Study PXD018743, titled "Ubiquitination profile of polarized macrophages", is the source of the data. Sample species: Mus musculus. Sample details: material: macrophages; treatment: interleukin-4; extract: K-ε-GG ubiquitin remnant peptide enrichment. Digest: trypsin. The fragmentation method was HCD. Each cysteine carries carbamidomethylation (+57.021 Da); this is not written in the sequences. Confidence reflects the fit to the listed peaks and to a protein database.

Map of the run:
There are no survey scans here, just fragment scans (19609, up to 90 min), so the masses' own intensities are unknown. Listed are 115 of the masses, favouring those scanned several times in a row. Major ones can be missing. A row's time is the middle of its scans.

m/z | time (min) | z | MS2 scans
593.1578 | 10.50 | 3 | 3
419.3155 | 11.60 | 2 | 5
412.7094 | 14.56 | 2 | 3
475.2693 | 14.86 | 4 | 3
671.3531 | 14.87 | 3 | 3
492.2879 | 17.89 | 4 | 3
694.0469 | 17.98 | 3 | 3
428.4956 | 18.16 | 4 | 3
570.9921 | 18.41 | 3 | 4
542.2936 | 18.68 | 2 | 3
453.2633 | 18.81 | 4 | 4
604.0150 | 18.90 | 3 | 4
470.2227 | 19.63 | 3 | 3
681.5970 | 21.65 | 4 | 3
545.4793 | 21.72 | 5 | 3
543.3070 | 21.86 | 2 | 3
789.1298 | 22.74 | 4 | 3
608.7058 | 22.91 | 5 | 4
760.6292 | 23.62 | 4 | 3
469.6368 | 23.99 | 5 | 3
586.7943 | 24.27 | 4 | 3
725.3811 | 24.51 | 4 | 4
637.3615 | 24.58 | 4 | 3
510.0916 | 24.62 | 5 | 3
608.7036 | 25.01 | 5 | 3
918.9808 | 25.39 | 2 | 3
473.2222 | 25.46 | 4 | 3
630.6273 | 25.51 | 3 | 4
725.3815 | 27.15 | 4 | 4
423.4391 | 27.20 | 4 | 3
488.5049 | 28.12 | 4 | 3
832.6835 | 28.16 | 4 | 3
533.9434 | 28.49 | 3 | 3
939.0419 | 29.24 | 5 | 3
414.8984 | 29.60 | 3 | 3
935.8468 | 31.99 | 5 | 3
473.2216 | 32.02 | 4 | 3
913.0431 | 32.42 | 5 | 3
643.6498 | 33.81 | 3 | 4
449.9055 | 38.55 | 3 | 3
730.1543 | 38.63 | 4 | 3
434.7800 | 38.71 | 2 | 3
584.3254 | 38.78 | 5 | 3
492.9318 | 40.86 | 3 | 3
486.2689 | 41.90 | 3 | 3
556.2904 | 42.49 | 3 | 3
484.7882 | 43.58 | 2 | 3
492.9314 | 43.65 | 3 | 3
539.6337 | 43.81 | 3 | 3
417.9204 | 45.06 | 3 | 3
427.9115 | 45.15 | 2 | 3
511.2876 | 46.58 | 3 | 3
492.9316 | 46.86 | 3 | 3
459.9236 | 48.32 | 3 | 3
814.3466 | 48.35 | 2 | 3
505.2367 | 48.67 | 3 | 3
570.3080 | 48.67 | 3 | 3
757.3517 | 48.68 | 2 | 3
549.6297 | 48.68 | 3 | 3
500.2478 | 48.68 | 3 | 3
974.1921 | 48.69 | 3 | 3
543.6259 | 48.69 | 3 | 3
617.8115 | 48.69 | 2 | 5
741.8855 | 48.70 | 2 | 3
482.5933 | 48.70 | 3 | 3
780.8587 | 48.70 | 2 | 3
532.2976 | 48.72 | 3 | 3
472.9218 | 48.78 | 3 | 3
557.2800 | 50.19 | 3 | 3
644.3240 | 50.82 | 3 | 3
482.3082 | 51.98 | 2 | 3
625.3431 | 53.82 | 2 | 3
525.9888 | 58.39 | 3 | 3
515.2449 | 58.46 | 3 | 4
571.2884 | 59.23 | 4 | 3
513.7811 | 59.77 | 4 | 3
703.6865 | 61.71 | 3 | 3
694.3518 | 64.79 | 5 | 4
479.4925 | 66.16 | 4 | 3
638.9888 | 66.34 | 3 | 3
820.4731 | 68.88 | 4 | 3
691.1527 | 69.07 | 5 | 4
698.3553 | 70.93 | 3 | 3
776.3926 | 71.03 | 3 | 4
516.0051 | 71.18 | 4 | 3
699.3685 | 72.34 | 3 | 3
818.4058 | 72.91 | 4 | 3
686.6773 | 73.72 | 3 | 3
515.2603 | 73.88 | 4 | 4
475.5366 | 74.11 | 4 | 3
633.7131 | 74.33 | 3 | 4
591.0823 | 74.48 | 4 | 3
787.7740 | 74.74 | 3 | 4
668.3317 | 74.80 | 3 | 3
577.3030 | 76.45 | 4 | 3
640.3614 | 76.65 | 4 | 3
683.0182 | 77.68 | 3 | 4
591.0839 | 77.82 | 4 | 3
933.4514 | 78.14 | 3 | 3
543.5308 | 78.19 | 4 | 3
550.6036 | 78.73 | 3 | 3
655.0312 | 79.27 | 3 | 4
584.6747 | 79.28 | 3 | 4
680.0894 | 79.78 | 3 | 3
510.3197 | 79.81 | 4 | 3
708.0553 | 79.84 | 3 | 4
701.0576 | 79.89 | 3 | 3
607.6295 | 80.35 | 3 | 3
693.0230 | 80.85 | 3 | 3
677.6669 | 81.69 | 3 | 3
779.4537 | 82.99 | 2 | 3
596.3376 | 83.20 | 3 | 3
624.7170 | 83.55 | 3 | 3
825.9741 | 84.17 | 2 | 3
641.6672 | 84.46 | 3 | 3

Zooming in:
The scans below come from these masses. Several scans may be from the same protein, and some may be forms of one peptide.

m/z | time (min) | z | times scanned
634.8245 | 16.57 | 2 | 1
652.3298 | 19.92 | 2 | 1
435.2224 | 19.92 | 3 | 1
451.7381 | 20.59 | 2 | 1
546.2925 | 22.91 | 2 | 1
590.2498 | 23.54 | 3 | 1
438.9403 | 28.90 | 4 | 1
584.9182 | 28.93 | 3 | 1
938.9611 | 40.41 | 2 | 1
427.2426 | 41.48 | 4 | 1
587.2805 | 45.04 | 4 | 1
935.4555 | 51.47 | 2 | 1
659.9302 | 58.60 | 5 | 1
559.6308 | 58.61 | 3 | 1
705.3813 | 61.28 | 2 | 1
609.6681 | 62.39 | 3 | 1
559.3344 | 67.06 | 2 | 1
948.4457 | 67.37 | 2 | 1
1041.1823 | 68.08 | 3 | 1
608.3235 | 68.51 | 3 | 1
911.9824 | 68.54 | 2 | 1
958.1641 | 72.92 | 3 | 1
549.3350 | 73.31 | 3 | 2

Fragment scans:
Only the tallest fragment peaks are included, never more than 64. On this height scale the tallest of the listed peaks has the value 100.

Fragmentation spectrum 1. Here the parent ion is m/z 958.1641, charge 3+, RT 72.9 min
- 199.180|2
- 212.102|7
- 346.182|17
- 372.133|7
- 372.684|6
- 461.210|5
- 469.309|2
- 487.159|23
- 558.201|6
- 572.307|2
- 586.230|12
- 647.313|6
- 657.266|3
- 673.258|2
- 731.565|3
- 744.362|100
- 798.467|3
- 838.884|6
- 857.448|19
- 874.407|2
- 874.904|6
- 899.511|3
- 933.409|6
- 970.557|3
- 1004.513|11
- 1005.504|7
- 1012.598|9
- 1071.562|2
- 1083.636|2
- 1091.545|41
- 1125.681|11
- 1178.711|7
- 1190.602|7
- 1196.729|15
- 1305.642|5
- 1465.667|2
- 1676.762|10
Annotated peaks:
346.18 → y4
461.21 → y5
647.31 → y7
744.36 → y8
372.68 → y8++
857.45 → y9
1004.51 → y10
1091.55 → y11
1190.60 → y12
1305.64 → y13
1465.67 → y14
1676.76 → y16
838.88 → y16++
874.41 → y17++
469.31 → b3
798.47 → b6
899.51 → b7
1012.60 → b8
1125.68 → b9
1196.73 → b10
1178.71 → b10-H2O
199.18 → a2
212.10 → PN internal
372.13 → PNC internal
487.16 → PNCD internal
586.23 → PNCDV internal
673.26 → PNCDVS internal
Leading candidate: ILK[GG]ETVTLLAPNCDVSFIPSVDGGGR (almost certain, 99%)
From: Hexokinase-3 (Hk3, Q3TRM8)

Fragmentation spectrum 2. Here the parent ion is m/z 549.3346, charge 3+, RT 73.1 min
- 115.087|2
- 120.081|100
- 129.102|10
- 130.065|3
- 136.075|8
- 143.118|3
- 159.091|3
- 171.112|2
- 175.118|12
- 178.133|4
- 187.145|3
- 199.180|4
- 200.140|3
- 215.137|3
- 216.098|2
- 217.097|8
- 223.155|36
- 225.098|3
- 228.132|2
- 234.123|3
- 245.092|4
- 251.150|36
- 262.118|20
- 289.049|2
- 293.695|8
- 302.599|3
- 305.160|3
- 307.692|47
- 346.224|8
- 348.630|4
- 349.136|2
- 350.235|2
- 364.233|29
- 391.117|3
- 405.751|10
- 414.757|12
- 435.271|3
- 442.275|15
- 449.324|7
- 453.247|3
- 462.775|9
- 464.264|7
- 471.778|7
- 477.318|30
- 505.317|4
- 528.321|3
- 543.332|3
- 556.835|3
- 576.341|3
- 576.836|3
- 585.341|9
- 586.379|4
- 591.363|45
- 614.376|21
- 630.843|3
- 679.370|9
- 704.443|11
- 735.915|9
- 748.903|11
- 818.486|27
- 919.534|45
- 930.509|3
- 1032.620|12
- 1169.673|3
Annotated peaks:
175.12 → y1
435.27 → y3
591.36 → y5
704.44 → y6
818.49 → y7
919.53 → y8
1032.62 → y9
1169.67 → y10
585.34 → y10++
251.15 → b2
364.23 → b3
477.32 → b4
614.38 → b5
307.69 → b5++
414.76 → b7++
471.78 → b8++
528.32 → b9++
556.84 → b10++
305.16 → y2-NH3
576.34 → y10-H2O++
346.22 → b3-H2O
405.75 → b7-H2O++
462.78 → b8-H2O++
223.16 → a2
449.32 → a4
586.38 → a5
543.33 → precursor-H2O+++
143.12 → LG-CO internal
171.11 → LG internal
187.15 → LT-CO internal
200.14 → NL-CO internal
215.14 → LT internal
216.10 → TN internal
228.13 → NL internal
120.08 → imm. F
Leading candidate: HILLHLTNLGVLFR (almost certain, 99%)
From: Hexokinase-3 (Hk3, Q3TRM8)

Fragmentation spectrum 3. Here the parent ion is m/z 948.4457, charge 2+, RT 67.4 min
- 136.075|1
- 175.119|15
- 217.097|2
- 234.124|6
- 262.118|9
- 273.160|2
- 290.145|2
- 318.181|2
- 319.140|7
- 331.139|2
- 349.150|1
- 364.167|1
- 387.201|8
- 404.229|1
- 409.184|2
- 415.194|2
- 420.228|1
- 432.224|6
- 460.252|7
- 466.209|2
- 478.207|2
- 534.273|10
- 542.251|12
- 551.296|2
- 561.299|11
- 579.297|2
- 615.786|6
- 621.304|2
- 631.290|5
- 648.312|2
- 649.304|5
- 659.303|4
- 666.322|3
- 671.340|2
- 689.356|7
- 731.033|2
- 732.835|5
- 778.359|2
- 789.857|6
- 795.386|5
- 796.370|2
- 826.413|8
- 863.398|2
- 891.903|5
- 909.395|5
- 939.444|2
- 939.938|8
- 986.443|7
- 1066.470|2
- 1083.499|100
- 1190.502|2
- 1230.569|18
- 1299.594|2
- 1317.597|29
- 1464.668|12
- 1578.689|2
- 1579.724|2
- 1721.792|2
Annotated peaks:
175.12 → y1
290.15 → y2
460.25 → y4
561.30 → y5
689.36 → y6
826.41 → y7
986.44 → y8
1083.50 → y9
542.25 → y9++
1230.57 → y10
615.79 → y10++
1317.60 → y11
659.30 → y11++
1464.67 → y12
732.84 → y12++
789.86 → y13++
863.40 → y14++
891.90 → y15++
318.18 → b3
432.22 → b4
579.30 → b5
666.32 → b6
671.34 → y6-H2O
1066.47 → y9-NH3
1299.59 → y11-H2O
415.19 → b4-NH3
648.31 → b6-H2O
649.30 → b6-NH3
795.39 → b7-H2O
796.37 → b7-NH3
1190.50 → b10-NH3
404.23 → a4
551.30 → a5
939.44 → precursor-H2O++
939.94 → precursor-NH3++
234.12 → FN-CO internal
262.12 → FN internal
319.14 → GFN internal
331.14 → NFS-H2O internal
349.15 → NFS internal
409.18 → FNF internal
466.21 → GFNF internal
Leading candidate: LGFNFSFPCHQTGLDR (almost certain, 99%)
From: Hexokinase-3 (Hk3, Q3TRM8)

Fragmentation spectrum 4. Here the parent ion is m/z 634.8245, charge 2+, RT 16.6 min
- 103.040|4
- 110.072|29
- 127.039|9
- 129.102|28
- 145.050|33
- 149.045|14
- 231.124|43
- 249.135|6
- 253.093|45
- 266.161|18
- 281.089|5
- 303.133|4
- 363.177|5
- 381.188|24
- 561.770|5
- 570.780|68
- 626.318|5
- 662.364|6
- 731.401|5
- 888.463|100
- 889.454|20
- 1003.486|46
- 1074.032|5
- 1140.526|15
Annotated peaks:
662.36 → y4
888.46 → y6
1003.49 → y7
570.78 → y8++
266.16 → b2
381.19 → b3
561.77 → b8++
129.10 → y1-H2O
249.14 → b2-NH3
363.18 → b3-H2O
626.32 → precursor-NH3++
253.09 → HD internal
110.07 → imm. H
Leading candidate: KHDPECK[GG]LK (almost certain, 98%)
From: Coiled-coil domain-containing protein 50 (Ccdc50, Q810U5)

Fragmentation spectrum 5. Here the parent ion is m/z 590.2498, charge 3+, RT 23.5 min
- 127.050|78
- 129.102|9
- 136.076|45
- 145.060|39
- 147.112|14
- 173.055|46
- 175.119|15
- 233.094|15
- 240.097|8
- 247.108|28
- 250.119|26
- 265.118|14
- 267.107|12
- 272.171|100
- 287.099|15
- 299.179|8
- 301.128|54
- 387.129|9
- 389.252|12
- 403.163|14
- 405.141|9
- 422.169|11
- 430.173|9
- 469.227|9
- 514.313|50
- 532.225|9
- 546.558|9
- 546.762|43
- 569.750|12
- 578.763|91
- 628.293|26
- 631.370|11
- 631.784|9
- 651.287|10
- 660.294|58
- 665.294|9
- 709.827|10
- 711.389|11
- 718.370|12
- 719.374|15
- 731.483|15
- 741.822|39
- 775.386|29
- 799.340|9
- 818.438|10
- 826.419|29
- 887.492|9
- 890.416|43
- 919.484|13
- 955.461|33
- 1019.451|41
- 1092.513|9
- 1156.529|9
Annotated peaks:
175.12 → y1
272.17 → y2
514.31 → y3
718.37 → y5
775.39 → y6
890.42 → y7
1019.45 → y8
1156.53 → y9
578.76 → y9++
660.29 → y10++
741.82 → y11++
173.06 → b2
287.10 → b3
711.39 → y6-CH4SO
826.42 → y7-CH4SO
955.46 → y8-CH4SO
1092.51 → y9-CH4SO
546.76 → y9-CH4SO++
569.75 → y9-H2O++
628.29 → y10-CH4SO++
651.29 → y10-H2O++
709.83 → y11-CH4SO++
145.06 → a2
267.11 → HE internal
301.13 → YH internal
430.17 → YHE internal
136.08 → imm. Y
Leading candidate: GDNYYHEDGGM[Oxidation]K[GG]PR (almost certain, 99%)
From: Coiled-coil domain-containing protein 50 (Ccdc50, Q810U5)

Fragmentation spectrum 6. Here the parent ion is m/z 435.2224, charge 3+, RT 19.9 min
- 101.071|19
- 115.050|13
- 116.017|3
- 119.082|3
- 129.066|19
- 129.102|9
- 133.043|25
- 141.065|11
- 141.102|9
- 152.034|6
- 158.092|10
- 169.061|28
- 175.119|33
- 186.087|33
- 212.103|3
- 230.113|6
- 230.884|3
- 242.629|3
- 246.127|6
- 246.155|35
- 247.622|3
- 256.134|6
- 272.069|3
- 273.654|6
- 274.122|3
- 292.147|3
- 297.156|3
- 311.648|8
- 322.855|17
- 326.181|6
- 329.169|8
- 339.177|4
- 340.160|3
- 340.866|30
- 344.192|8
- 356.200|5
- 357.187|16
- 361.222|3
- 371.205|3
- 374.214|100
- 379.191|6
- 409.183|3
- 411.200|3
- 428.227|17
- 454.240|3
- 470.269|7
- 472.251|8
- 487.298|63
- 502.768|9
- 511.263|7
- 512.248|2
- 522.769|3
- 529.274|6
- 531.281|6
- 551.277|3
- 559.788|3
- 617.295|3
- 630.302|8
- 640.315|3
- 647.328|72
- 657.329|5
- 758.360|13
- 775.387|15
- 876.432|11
Annotated peaks:
175.12 → y1
246.16 → y2
374.21 → y3
487.30 → y4
647.33 → y5
775.39 → y6
876.43 → y7
559.79 → y8++
186.09 → b2
428.23 → b3
529.27 → b4
657.33 → b5
329.17 → b5++
409.18 → b6++
357.19 → y3-NH3
470.27 → y4-NH3
630.30 → y5-NH3
758.36 → y6-NH3
551.28 → y8-NH3++
169.06 → b2-NH3
411.20 → b3-NH3
511.26 → b4-H2O
512.25 → b4-NH3
256.13 → b4-H2O++
158.09 → a2
212.10 → TQ-H2O internal
230.11 → TQ internal
246.13 → CL-CO internal
274.12 → CL internal
326.18 → K[GG]T-H2O internal
344.19 → K[GG]T internal
371.21 → QK[GG] internal
454.24 → QK[GG]T-H2O internal
472.25 → QK[GG]T internal
101.07 → imm. Q
133.04 → imm. C(cam)
Leading candidate: GQK[GG]TQCLQAR (almost certain, 99%)
From: Hexokinase-3 (Hk3, Q3TRM8)

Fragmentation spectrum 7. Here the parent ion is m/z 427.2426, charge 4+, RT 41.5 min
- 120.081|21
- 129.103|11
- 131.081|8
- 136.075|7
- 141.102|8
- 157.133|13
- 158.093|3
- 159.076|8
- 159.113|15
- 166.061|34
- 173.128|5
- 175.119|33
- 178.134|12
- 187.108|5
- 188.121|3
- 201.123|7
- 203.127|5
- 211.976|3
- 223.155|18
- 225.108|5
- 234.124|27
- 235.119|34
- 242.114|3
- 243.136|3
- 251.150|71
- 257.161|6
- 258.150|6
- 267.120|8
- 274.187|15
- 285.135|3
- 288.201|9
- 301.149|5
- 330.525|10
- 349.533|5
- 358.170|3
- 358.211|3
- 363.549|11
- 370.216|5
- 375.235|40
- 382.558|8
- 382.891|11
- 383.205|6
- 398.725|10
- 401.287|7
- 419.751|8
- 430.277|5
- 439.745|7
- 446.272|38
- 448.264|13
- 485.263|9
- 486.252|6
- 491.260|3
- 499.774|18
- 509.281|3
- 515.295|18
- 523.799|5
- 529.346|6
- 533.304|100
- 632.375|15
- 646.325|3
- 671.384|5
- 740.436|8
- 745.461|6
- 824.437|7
Annotated peaks:
175.12 → y1
274.19 → y2
375.24 → y3
188.12 → y3++
446.27 → y4
533.30 → y5
632.38 → y6
745.46 → y7
251.15 → b2
485.26 → b4
243.14 → b4++
158.09 → y1-NH3
257.16 → y2-NH3
358.21 → y3-NH3
515.30 → y5-H2O
258.15 → y5-H2O++
223.16 → a2
131.08 → SA-CO internal
159.08 → SA internal
159.11 → VS-CO internal
173.13 → TV-CO internal
187.11 → VS internal
201.12 → TV internal
235.12 → HP internal
285.14 → HF internal
824.44 → PHFSK[GG]L internal
120.08 → imm. F
Leading candidate: LHPHFSK[GG]LVSATVR (almost certain, 99%)
From: Hexokinase-3 (Hk3, Q3TRM8)

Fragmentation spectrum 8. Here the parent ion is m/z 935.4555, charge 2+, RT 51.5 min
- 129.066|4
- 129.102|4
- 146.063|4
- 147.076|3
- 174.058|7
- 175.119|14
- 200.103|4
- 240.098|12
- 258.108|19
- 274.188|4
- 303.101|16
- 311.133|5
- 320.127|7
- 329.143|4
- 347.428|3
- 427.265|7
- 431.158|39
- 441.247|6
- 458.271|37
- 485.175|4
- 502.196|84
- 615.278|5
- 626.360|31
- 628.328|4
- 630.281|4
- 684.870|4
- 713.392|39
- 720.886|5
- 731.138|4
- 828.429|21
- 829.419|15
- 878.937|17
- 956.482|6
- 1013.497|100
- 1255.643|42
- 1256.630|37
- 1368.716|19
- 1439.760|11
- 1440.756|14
Annotated peaks:
175.12 → y1
274.19 → y2
458.27 → y4
626.36 → y6
713.39 → y7
828.43 → y8
956.48 → y9
1013.50 → y10
1255.64 → y11
628.33 → y11++
1368.72 → y12
684.87 → y12++
1439.76 → y13
174.06 → b1
303.10 → b2
431.16 → b3
502.20 → b4
615.28 → b5
441.25 → y4-NH3
485.18 → b4-NH3
146.06 → a1
200.10 → QA internal
240.10 → EQ-H2O internal
258.11 → EQ internal
311.13 → EQA-H2O internal
329.14 → EQA internal
427.27 → ALK[GG] internal
1440.76 → y13 isotope
Leading candidate: [Acetyl]-MEQALK[GG]GQDSPAPSVR (almost certain, 99%)
From: Hexokinase-3 (Hk3, Q3TRM8)

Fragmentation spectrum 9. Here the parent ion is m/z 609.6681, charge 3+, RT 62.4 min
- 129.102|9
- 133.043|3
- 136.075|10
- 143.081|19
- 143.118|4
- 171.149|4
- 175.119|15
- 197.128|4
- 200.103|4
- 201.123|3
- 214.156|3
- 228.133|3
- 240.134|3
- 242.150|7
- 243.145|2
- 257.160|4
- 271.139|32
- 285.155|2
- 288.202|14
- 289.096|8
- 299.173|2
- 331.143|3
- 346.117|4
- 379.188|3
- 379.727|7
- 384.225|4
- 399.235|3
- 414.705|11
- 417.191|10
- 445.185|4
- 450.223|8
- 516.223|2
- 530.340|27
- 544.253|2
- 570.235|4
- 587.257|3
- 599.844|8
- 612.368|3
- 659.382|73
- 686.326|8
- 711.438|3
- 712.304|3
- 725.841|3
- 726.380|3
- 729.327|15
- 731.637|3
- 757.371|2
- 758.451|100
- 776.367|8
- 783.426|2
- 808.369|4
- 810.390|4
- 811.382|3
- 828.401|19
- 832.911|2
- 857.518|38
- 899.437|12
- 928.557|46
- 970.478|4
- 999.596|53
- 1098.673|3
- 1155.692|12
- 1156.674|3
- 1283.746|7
Annotated peaks:
175.12 → y1
288.20 → y2
530.34 → y3
659.38 → y4
758.45 → y5
379.73 → y5++
857.52 → y6
928.56 → y7
999.60 → y8
1098.67 → y9
1155.69 → y10
1283.75 → y12
143.08 → b2
271.14 → b3
384.23 → b4
544.25 → b5
729.33 → b8
828.40 → b9
899.44 → b10
970.48 → b11
257.16 → y3-NH3++
712.30 → b8-NH3
810.39 → b9-H2O
811.38 → b9-NH3
243.15 → a3
200.10 → AQ internal
214.16 → QL-CO internal
228.13 → AGV internal
242.15 → QL internal
285.16 → GAGV internal
289.10 → CGA internal
299.17 → AGVA internal
331.14 → LCG internal
346.12 → CGAG internal
133.04 → imm. C(cam)
Leading candidate: AAQLCGAGVAAVVEK[GG]IR (almost certain, 99%)
From: Hexokinase-3 (Hk3, Q3TRM8)

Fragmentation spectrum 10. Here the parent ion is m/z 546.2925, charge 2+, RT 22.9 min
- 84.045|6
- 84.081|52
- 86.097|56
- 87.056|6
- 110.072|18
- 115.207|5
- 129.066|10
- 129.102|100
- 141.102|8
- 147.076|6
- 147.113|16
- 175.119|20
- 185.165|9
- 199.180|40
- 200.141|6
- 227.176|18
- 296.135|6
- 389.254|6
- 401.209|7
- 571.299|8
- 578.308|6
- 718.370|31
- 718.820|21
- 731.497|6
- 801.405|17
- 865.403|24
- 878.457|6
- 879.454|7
Annotated peaks:
147.11 → y1
389.25 → y2
718.37 → y5
865.40 → y6
227.18 → b2
129.10 → y1-H2O
801.41 → y6-CH4SO
199.18 → a2
84.05 → imm. E-H2O
84.08 → imm. K-NH3
86.10 → imm. L/I
Leading candidate: LLM[Oxidation]AEEK[GG]K (almost certain, 98%)
From: Coiled-coil domain-containing protein 50 (Ccdc50, Q810U5) (or a close relative)

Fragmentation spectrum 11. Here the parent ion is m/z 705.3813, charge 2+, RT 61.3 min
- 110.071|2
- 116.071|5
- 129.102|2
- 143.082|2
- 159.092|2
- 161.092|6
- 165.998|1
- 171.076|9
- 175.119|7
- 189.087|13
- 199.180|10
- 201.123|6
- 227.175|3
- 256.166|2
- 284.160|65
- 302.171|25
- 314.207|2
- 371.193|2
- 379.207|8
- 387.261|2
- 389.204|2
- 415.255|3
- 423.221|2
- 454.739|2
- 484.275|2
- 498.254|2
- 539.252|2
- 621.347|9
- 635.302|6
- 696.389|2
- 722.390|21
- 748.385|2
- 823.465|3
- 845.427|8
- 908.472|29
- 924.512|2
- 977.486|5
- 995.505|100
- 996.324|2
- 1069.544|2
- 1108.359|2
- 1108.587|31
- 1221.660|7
Annotated peaks:
175.12 → y1
379.21 → y3
621.35 → y4
722.39 → y5
908.47 → y6
454.74 → y6++
995.51 → y7
498.25 → y7++
1108.59 → y8
189.09 → b2
302.17 → b3
415.26 → b4
977.49 → y7-H2O
171.08 → b2-H2O
284.16 → b3-H2O
484.28 → b5-H2O
161.09 → a2
387.26 → a4
199.18 → LI-CO internal
201.12 → IS internal
227.18 → LI internal
314.21 → LIS internal
159.09 → imm. W
Leading candidate: STLISWTK[GG]GFR (almost certain, 99%)
From: Hexokinase-3 (Hk3, Q3TRM8)

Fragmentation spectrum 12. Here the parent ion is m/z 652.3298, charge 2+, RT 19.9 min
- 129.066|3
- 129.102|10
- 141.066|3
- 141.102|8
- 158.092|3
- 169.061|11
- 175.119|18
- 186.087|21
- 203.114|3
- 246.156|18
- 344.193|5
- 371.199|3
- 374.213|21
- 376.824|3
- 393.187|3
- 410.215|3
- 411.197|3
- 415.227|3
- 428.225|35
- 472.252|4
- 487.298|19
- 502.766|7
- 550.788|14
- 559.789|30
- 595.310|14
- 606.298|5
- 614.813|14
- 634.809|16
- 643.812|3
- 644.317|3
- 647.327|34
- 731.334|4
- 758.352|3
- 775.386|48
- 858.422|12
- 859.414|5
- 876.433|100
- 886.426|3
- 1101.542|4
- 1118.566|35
Same neutral mass as scan 6, in a different charge state and at about the same time. Shared peaks include scan 6's y1, y2, y3, y4, y5, y6, y7 and y8++.
Annotated peaks:
175.12 → y1
246.16 → y2
374.21 → y3
487.30 → y4
647.33 → y5
775.39 → y6
876.43 → y7
1118.57 → y8
559.79 → y8++
186.09 → b2
428.23 → b3
758.35 → y6-NH3
858.42 → y7-H2O
859.41 → y7-NH3
1101.54 → y8-NH3
550.79 → y8-H2O++
614.81 → y9-H2O++
169.06 → b2-NH3
410.22 → b3-H2O
411.20 → b3-NH3
158.09 → a2
643.81 → precursor-NH3++
344.19 → K[GG]T internal
472.25 → QK[GG]T internal
644.32 → precursor-NH3++ isotope
Leading candidate: GQK[GG]TQCLQAR (almost certain, 99%)
From: Hexokinase-3 (Hk3, Q3TRM8)

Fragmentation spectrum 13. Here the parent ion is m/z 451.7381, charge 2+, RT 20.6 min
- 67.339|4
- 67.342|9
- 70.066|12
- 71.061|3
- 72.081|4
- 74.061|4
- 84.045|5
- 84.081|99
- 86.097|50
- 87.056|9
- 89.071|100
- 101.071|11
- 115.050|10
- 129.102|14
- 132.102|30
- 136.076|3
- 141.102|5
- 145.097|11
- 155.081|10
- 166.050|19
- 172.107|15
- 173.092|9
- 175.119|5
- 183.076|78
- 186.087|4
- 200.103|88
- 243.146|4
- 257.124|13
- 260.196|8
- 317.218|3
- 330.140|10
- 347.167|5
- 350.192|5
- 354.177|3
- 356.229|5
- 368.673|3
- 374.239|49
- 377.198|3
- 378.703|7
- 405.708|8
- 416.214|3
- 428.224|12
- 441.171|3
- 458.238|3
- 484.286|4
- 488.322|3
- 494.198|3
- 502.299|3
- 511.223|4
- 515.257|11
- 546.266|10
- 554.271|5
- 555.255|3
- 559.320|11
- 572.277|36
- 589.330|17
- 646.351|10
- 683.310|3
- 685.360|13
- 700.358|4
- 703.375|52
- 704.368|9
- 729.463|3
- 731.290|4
Annotated peaks:
132.10 → y1
374.24 → y2
502.30 → y3
559.32 → y4
646.35 → y5
703.38 → y6
416.21 → y7++
200.10 → b2
257.12 → b3
356.23 → y2-H2O
484.29 → y3-H2O
685.36 → y6-H2O
183.08 → b2-NH3
511.22 → b6-H2O
172.11 → a2
186.09 → QG internal
330.14 → QGSG internal
428.22 → GQK[GG] internal
515.26 → SGQK[GG] internal
84.05 → imm. Q-NH3
86.10 → imm. L/I
101.07 → imm. Q
Leading candidate: AQGSGQK[GG]L (almost certain, 99%)
From: Hexokinase-3 (Hk3, Q3TRM8)

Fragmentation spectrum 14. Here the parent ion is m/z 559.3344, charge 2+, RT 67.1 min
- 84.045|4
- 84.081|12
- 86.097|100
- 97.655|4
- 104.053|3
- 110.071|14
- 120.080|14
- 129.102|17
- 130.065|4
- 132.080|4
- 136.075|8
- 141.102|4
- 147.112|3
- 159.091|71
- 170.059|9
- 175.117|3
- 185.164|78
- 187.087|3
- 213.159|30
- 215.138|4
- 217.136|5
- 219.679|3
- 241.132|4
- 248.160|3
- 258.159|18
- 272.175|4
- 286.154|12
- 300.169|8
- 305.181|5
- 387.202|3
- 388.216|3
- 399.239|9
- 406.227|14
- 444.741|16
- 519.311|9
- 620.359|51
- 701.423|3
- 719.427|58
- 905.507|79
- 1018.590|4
Annotated peaks:
147.11 → y1
248.16 → y2
305.18 → y3
406.23 → y4
519.31 → y5
620.36 → y6
719.43 → y7
905.51 → y8
1018.59 → y9
213.16 → b2
399.24 → b3
129.10 → y1-H2O
388.22 → y4-H2O
701.42 → y7-H2O
444.74 → y8-NH3++
185.16 → a2
215.14 → TL internal
258.16 → WV-CO internal
272.18 → LW-CO internal
286.15 → WV internal
300.17 → LW internal
387.20 → WVT internal
84.08 → imm. K-NH3
86.10 → imm. L/I
159.09 → imm. W
Leading candidate: VLWVTLTGTK (almost certain, 99%)
From: Hexokinase-3 (Hk3, Q3TRM8)

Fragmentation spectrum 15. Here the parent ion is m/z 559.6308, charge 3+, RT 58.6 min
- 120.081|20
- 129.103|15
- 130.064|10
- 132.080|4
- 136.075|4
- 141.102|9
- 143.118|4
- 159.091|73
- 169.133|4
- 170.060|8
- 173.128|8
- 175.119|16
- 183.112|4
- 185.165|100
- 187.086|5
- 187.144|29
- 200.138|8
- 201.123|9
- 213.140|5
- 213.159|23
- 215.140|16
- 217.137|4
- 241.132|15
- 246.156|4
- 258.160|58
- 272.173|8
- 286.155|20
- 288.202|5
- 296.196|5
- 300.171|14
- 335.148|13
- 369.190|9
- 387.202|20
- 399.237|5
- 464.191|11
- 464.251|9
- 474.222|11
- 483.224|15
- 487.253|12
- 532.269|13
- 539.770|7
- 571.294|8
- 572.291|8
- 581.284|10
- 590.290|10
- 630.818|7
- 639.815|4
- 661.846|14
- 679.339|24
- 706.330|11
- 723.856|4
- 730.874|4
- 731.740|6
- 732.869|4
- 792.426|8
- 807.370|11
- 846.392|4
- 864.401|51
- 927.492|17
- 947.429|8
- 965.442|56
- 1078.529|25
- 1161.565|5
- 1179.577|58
Relative to scan 14, this peptide measures about 559.22 Da heavier. The peaks in common include that scan's b2 and b3. Shifted by that mass: that scan's y1 to 706.33 (y4 here), y2 to 807.37 (y5 here), y3 to 864.40 (y6 here), y4 to 965.44 (y7 here), y5 to 1078.53 (y8 here).
Annotated peaks:
175.12 → y1
335.15 → y2
464.19 → y3
706.33 → y4
807.37 → y5
864.40 → y6
965.44 → y7
483.22 → y7++
1078.53 → y8
539.77 → y8++
1179.58 → y9
590.29 → y9++
732.87 → y11++
213.16 → b2
399.24 → b3
846.39 → y6-H2O
947.43 → y7-H2O
474.22 → y7-H2O++
1161.57 → y9-H2O
581.28 → y9-H2O++
630.82 → y10-H2O++
723.86 → y11-H2O++
185.17 → a2
173.13 → VT-CO internal
183.11 → VT-H2O internal
187.14 → TL-CO internal
201.12 → VT internal
215.14 → TL internal
258.16 → WV-CO internal
272.17 → LW-CO internal
286.16 → WV internal
300.17 → LW internal
369.19 → WVT-H2O internal
387.20 → WVT internal
159.09 → imm. W
Leading candidate: VLWVTLTGTK[GG]ECR (almost certain, 99%)
From: Hexokinase-3 (Hk3, Q3TRM8)

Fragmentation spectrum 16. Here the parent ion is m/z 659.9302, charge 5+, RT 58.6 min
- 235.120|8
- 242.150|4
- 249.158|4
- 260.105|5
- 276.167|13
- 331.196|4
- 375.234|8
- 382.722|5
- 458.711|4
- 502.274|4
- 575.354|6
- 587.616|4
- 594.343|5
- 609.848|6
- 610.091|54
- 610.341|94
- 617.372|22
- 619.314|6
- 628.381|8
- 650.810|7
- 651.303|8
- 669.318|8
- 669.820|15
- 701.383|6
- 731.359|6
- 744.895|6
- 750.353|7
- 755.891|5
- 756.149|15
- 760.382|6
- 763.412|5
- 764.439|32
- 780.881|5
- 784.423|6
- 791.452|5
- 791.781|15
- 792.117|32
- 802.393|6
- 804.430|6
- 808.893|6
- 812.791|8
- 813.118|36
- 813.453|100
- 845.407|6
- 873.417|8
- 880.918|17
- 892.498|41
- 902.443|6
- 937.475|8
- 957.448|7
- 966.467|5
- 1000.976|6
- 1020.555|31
Annotated peaks:
276.17 → y2
375.23 → y3
617.37 → y4
764.44 → y5
382.72 → y5++
892.50 → y6
1020.56 → y7
880.92 → b17++
587.62 → b17+++
Leading candidate: ASVCPHEGVPRPSGSLELECLQQFK[GG]VTR (highly likely, 90%)
From: Hexokinase-3 (Hk3, Q3TRM8)

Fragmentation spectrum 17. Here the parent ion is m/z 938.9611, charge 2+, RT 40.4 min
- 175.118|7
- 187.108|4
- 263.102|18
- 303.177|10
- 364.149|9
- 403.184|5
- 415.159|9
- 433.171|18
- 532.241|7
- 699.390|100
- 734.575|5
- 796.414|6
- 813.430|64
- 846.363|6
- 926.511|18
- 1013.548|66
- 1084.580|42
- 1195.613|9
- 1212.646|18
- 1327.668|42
Annotated peaks:
175.12 → y1
303.18 → y2
699.39 → y5
813.43 → y6
926.51 → y7
1013.55 → y8
1084.58 → y9
1212.65 → y10
1327.67 → y11
263.10 → b2
364.15 → b3
1195.61 → y10-NH3
433.17 → b4-H2O
532.24 → b5-H2O
846.36 → b8-H2O
187.11 → SV internal
403.18 → DTSV internal
Leading candidate: FDTSVDQASINPGK[GG]QR (almost certain, 99%)
From: Hexokinase-3 (Hk3, Q3TRM8)

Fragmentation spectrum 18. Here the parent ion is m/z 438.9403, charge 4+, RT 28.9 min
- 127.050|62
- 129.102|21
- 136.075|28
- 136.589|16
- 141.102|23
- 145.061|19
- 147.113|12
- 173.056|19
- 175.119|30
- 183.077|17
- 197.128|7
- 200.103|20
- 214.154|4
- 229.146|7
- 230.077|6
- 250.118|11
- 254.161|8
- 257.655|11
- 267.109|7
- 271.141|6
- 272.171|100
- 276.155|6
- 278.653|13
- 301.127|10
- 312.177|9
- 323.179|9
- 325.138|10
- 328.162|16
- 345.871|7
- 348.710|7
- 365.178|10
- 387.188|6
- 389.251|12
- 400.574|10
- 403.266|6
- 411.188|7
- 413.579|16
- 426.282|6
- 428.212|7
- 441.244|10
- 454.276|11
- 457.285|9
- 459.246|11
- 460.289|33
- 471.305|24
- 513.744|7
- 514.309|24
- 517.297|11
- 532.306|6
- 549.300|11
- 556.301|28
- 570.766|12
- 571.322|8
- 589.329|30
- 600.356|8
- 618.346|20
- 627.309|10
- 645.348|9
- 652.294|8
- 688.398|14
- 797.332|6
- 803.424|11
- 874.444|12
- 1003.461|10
Compared with scan 5, the neutral mass is about 16.00 Da lighter. Shared peaks include scan 5's b2, y1, y2 and y3. Shifted by that mass, divided by the ion's charge: that scan's y8 to 1003.46, y9++ to 570.77, y10++ to 652.29.
Annotated peaks:
175.12 → y1
272.17 → y2
136.59 → y2++
514.31 → y3
257.66 → y3++
645.35 → y4
323.18 → y4++
1003.46 → y8
570.77 → y9++
652.29 → y10++
173.06 → b2
254.16 → y2-H2O
145.06 → a2
230.08 → DGG internal
136.08 → imm. Y
Leading candidate: GDNYYHEDGGMK[GG]PR (almost certain, 99%)
From: Coiled-coil domain-containing protein 50 (Ccdc50, Q810U5)

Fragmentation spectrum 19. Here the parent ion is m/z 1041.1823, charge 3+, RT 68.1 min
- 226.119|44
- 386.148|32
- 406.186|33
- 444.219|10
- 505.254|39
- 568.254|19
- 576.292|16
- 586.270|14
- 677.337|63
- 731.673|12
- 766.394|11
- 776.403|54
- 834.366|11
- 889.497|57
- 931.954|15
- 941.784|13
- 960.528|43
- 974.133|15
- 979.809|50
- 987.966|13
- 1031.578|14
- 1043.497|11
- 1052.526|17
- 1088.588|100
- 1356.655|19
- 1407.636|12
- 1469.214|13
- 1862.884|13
Annotated peaks:
406.19 → y3
505.25 → y4
576.29 → y5
677.34 → y6
776.40 → y7
889.50 → y8
960.53 → y9
1088.59 → y11
1862.88 → y18
931.95 → y18++
1052.53 → y20++
1356.66 → y25++
1469.21 → y27++
979.81 → y27+++
226.12 → PQ internal
386.15 → PQC internal
444.22 → GSGK[GG] internal
Leading candidate: LAPQCTVTFLQSEDGSGK[GG]GAALVTAVACR (almost certain, 99%)
From: Hexokinase-3 (Hk3, Q3TRM8)

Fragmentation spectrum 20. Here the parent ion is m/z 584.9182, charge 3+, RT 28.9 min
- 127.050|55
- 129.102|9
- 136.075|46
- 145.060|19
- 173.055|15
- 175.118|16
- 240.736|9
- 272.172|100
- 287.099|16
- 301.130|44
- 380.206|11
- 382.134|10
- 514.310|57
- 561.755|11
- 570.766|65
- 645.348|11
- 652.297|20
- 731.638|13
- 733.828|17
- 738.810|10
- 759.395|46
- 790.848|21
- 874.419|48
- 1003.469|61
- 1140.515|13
The same neutral mass as scan 18, in a different charge state and at about the same time. Shared peaks include scan 18's b2, y1, y2, y3, y4, y8, y9++ and y10++.
Annotated peaks:
175.12 → y1
272.17 → y2
514.31 → y3
645.35 → y4
759.40 → y6
874.42 → y7
1003.47 → y8
1140.52 → y9
570.77 → y9++
652.30 → y10++
733.83 → y11++
790.85 → y12++
173.06 → b2
287.10 → b3
561.76 → y9-H2O++
145.06 → a2
301.13 → YH internal
382.13 → HED internal
136.08 → imm. Y
Leading candidate: GDNYYHEDGGMK[GG]PR (almost certain, 99%)
From: Coiled-coil domain-containing protein 50 (Ccdc50, Q810U5)

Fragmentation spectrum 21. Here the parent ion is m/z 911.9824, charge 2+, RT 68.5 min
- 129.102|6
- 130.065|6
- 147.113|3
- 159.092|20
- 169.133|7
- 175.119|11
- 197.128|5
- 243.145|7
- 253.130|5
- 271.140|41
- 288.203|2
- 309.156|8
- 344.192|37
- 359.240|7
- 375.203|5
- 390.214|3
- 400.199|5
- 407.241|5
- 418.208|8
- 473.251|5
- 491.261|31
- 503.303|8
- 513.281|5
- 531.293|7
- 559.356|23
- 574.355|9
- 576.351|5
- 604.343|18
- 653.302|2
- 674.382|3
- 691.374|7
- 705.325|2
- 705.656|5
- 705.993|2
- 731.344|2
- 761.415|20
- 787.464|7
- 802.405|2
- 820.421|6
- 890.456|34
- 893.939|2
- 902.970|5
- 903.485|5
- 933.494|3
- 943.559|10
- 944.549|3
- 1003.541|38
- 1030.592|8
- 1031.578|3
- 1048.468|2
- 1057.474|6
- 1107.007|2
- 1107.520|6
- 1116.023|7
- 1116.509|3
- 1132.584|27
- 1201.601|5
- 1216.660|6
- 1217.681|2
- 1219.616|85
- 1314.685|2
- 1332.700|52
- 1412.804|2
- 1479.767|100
Annotated peaks:
175.12 → y1
288.20 → y2
359.24 → y3
559.36 → y5
674.38 → y6
761.42 → y7
890.46 → y8
1003.54 → y9
1132.58 → y10
1219.62 → y11
1332.70 → y12
1479.77 → y13
344.19 → b2
491.26 → b3
604.34 → b4
691.37 → b5
820.42 → b6
933.49 → b7
1201.60 → y11-H2O
1314.69 → y12-H2O
473.25 → b3-H2O
802.41 → b6-H2O
576.35 → a4
902.97 → precursor-H2O++
390.21 → K[GG]F internal
Leading candidate: TK[GG]FLSEIESDSLALR (almost certain, 99%)
From: Hexokinase-3 (Hk3, Q3TRM8)

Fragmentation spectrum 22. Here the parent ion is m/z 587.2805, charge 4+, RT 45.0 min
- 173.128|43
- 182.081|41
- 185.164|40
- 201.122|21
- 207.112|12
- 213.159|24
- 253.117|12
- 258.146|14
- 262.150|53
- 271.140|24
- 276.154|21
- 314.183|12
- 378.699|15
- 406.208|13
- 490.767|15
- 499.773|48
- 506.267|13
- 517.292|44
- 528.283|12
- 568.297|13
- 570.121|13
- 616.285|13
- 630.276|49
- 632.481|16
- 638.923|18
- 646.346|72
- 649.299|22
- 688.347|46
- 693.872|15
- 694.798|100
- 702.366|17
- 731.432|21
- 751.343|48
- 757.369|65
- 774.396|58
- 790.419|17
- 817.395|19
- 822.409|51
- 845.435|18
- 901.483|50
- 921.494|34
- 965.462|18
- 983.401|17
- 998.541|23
Annotated peaks:
276.15 → y2
517.29 → y4
646.35 → y5
774.40 → y6
845.44 → y7
406.21 → b2
630.28 → b9++
694.80 → b10++
751.34 → b11++
258.15 → y2-H2O
757.37 → y6-NH3
378.70 → y6-H2O++
Leading candidate: YK[GG]ALEQHDCEIAQEIQEK (highly likely, 90%)
From: Coiled-coil domain-containing protein 50 (Ccdc50, Q810U5)

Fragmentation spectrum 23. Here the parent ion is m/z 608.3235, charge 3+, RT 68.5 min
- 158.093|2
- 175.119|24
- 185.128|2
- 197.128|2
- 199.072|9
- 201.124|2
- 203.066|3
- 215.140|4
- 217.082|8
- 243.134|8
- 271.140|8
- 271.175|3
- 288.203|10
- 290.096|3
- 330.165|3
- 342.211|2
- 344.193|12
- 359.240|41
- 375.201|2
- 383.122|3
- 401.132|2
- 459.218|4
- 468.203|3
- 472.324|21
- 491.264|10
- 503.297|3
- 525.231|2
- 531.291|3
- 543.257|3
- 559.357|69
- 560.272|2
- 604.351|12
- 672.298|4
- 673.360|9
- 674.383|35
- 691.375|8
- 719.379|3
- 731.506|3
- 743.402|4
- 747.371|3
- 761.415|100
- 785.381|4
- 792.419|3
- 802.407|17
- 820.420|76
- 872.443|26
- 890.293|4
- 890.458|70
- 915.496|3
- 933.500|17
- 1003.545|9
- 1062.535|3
Same neutral mass as scan 21, in a different charge state and at about the same time. The peaks in common include scan 21's y1, y2, y3, y5, y6, y7, y8 and y9.
Annotated peaks:
175.12 → y1
288.20 → y2
359.24 → y3
472.32 → y4
559.36 → y5
674.38 → y6
761.42 → y7
890.46 → y8
1003.55 → y9
344.19 → b2
491.26 → b3
604.35 → b4
691.38 → b5
820.42 → b6
933.50 → b7
158.09 → y1-NH3
271.18 → y2-NH3
342.21 → y3-NH3
743.40 → y7-H2O
872.44 → y8-H2O
673.36 → b5-H2O
802.41 → b6-H2O
915.50 → b7-H2O
185.13 → LA internal
199.07 → SE-H2O internal
201.12 → LS internal
203.07 → SD internal
215.14 → EI-CO internal
217.08 → SE internal
243.13 → EI internal
290.10 → SDS internal
330.17 → LSE internal
503.30 → K[GG]FL internal
Leading candidate: TK[GG]FLSEIESDSLALR (almost certain, 99%)
From: Hexokinase-3 (Hk3, Q3TRM8)

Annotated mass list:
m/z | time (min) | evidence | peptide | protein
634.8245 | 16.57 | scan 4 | KHDPECK[GG]LK | Ccdc50
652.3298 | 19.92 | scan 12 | GQK[GG]TQCLQAR | Hk3
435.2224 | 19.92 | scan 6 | GQK[GG]TQCLQAR | Hk3
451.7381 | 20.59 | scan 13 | AQGSGQK[GG]L | Hk3
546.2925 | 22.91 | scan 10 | LLM[Oxidation]AEEK[GG]K | Ccdc50 (or a close relative)
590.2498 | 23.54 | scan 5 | GDNYYHEDGGM[Oxidation]K[GG]PR | Ccdc50
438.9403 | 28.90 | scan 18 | GDNYYHEDGGMK[GG]PR | Ccdc50
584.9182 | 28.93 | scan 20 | GDNYYHEDGGMK[GG]PR | Ccdc50
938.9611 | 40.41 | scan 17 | FDTSVDQASINPGK[GG]QR | Hk3
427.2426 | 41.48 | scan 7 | LHPHFSK[GG]LVSATVR | Hk3
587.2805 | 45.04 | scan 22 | YK[GG]ALEQHDCEIAQEIQEK | Ccdc50
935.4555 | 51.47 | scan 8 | [Acetyl]-MEQALK[GG]GQDSPAPSVR | Hk3
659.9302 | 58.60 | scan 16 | ASVCPHEGVPRPSGSLELECLQQFK[GG]VTR | Hk3
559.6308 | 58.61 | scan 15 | VLWVTLTGTK[GG]ECR | Hk3
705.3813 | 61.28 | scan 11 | STLISWTK[GG]GFR | Hk3
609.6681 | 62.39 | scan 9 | AAQLCGAGVAAVVEK[GG]IR | Hk3
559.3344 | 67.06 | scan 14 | VLWVTLTGTK | Hk3
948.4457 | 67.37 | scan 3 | LGFNFSFPCHQTGLDR | Hk3
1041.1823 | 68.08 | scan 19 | LAPQCTVTFLQSEDGSGK[GG]GAALVTAVACR | Hk3
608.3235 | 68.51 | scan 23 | TK[GG]FLSEIESDSLALR | Hk3
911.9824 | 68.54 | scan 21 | TK[GG]FLSEIESDSLALR | Hk3
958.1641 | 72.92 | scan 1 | ILK[GG]ETVTLLAPNCDVSFIPSVDGGGR | Hk3
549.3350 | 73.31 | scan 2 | HILLHLTNLGVLFR | Hk3

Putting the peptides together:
- Scans 1, 2, 3, 6, 7, 8, 9, 11, 12, 13, 14, 15, 16, 17, 19, 21 and 23: 15 peptides of Hexokinase-3 (Hk3, Q3TRM8). These scans cover residues 15-42, 56-71, 103-115, 161-187, 437-462, 572-579, 730-745, 761-784, 789-803, 835-851, 872-885 and 887-915 of its 922 residues.
- Scans 4, 5, 10, 18, 20 and 22: 4 peptides of Coiled-coil domain-containing protein 50 (Ccdc50, Q810U5). These scans cover residues 77-94, 141-154, 208-215 and 232-240 of its 305 residues. 1 of the peptides could also come from a close relative.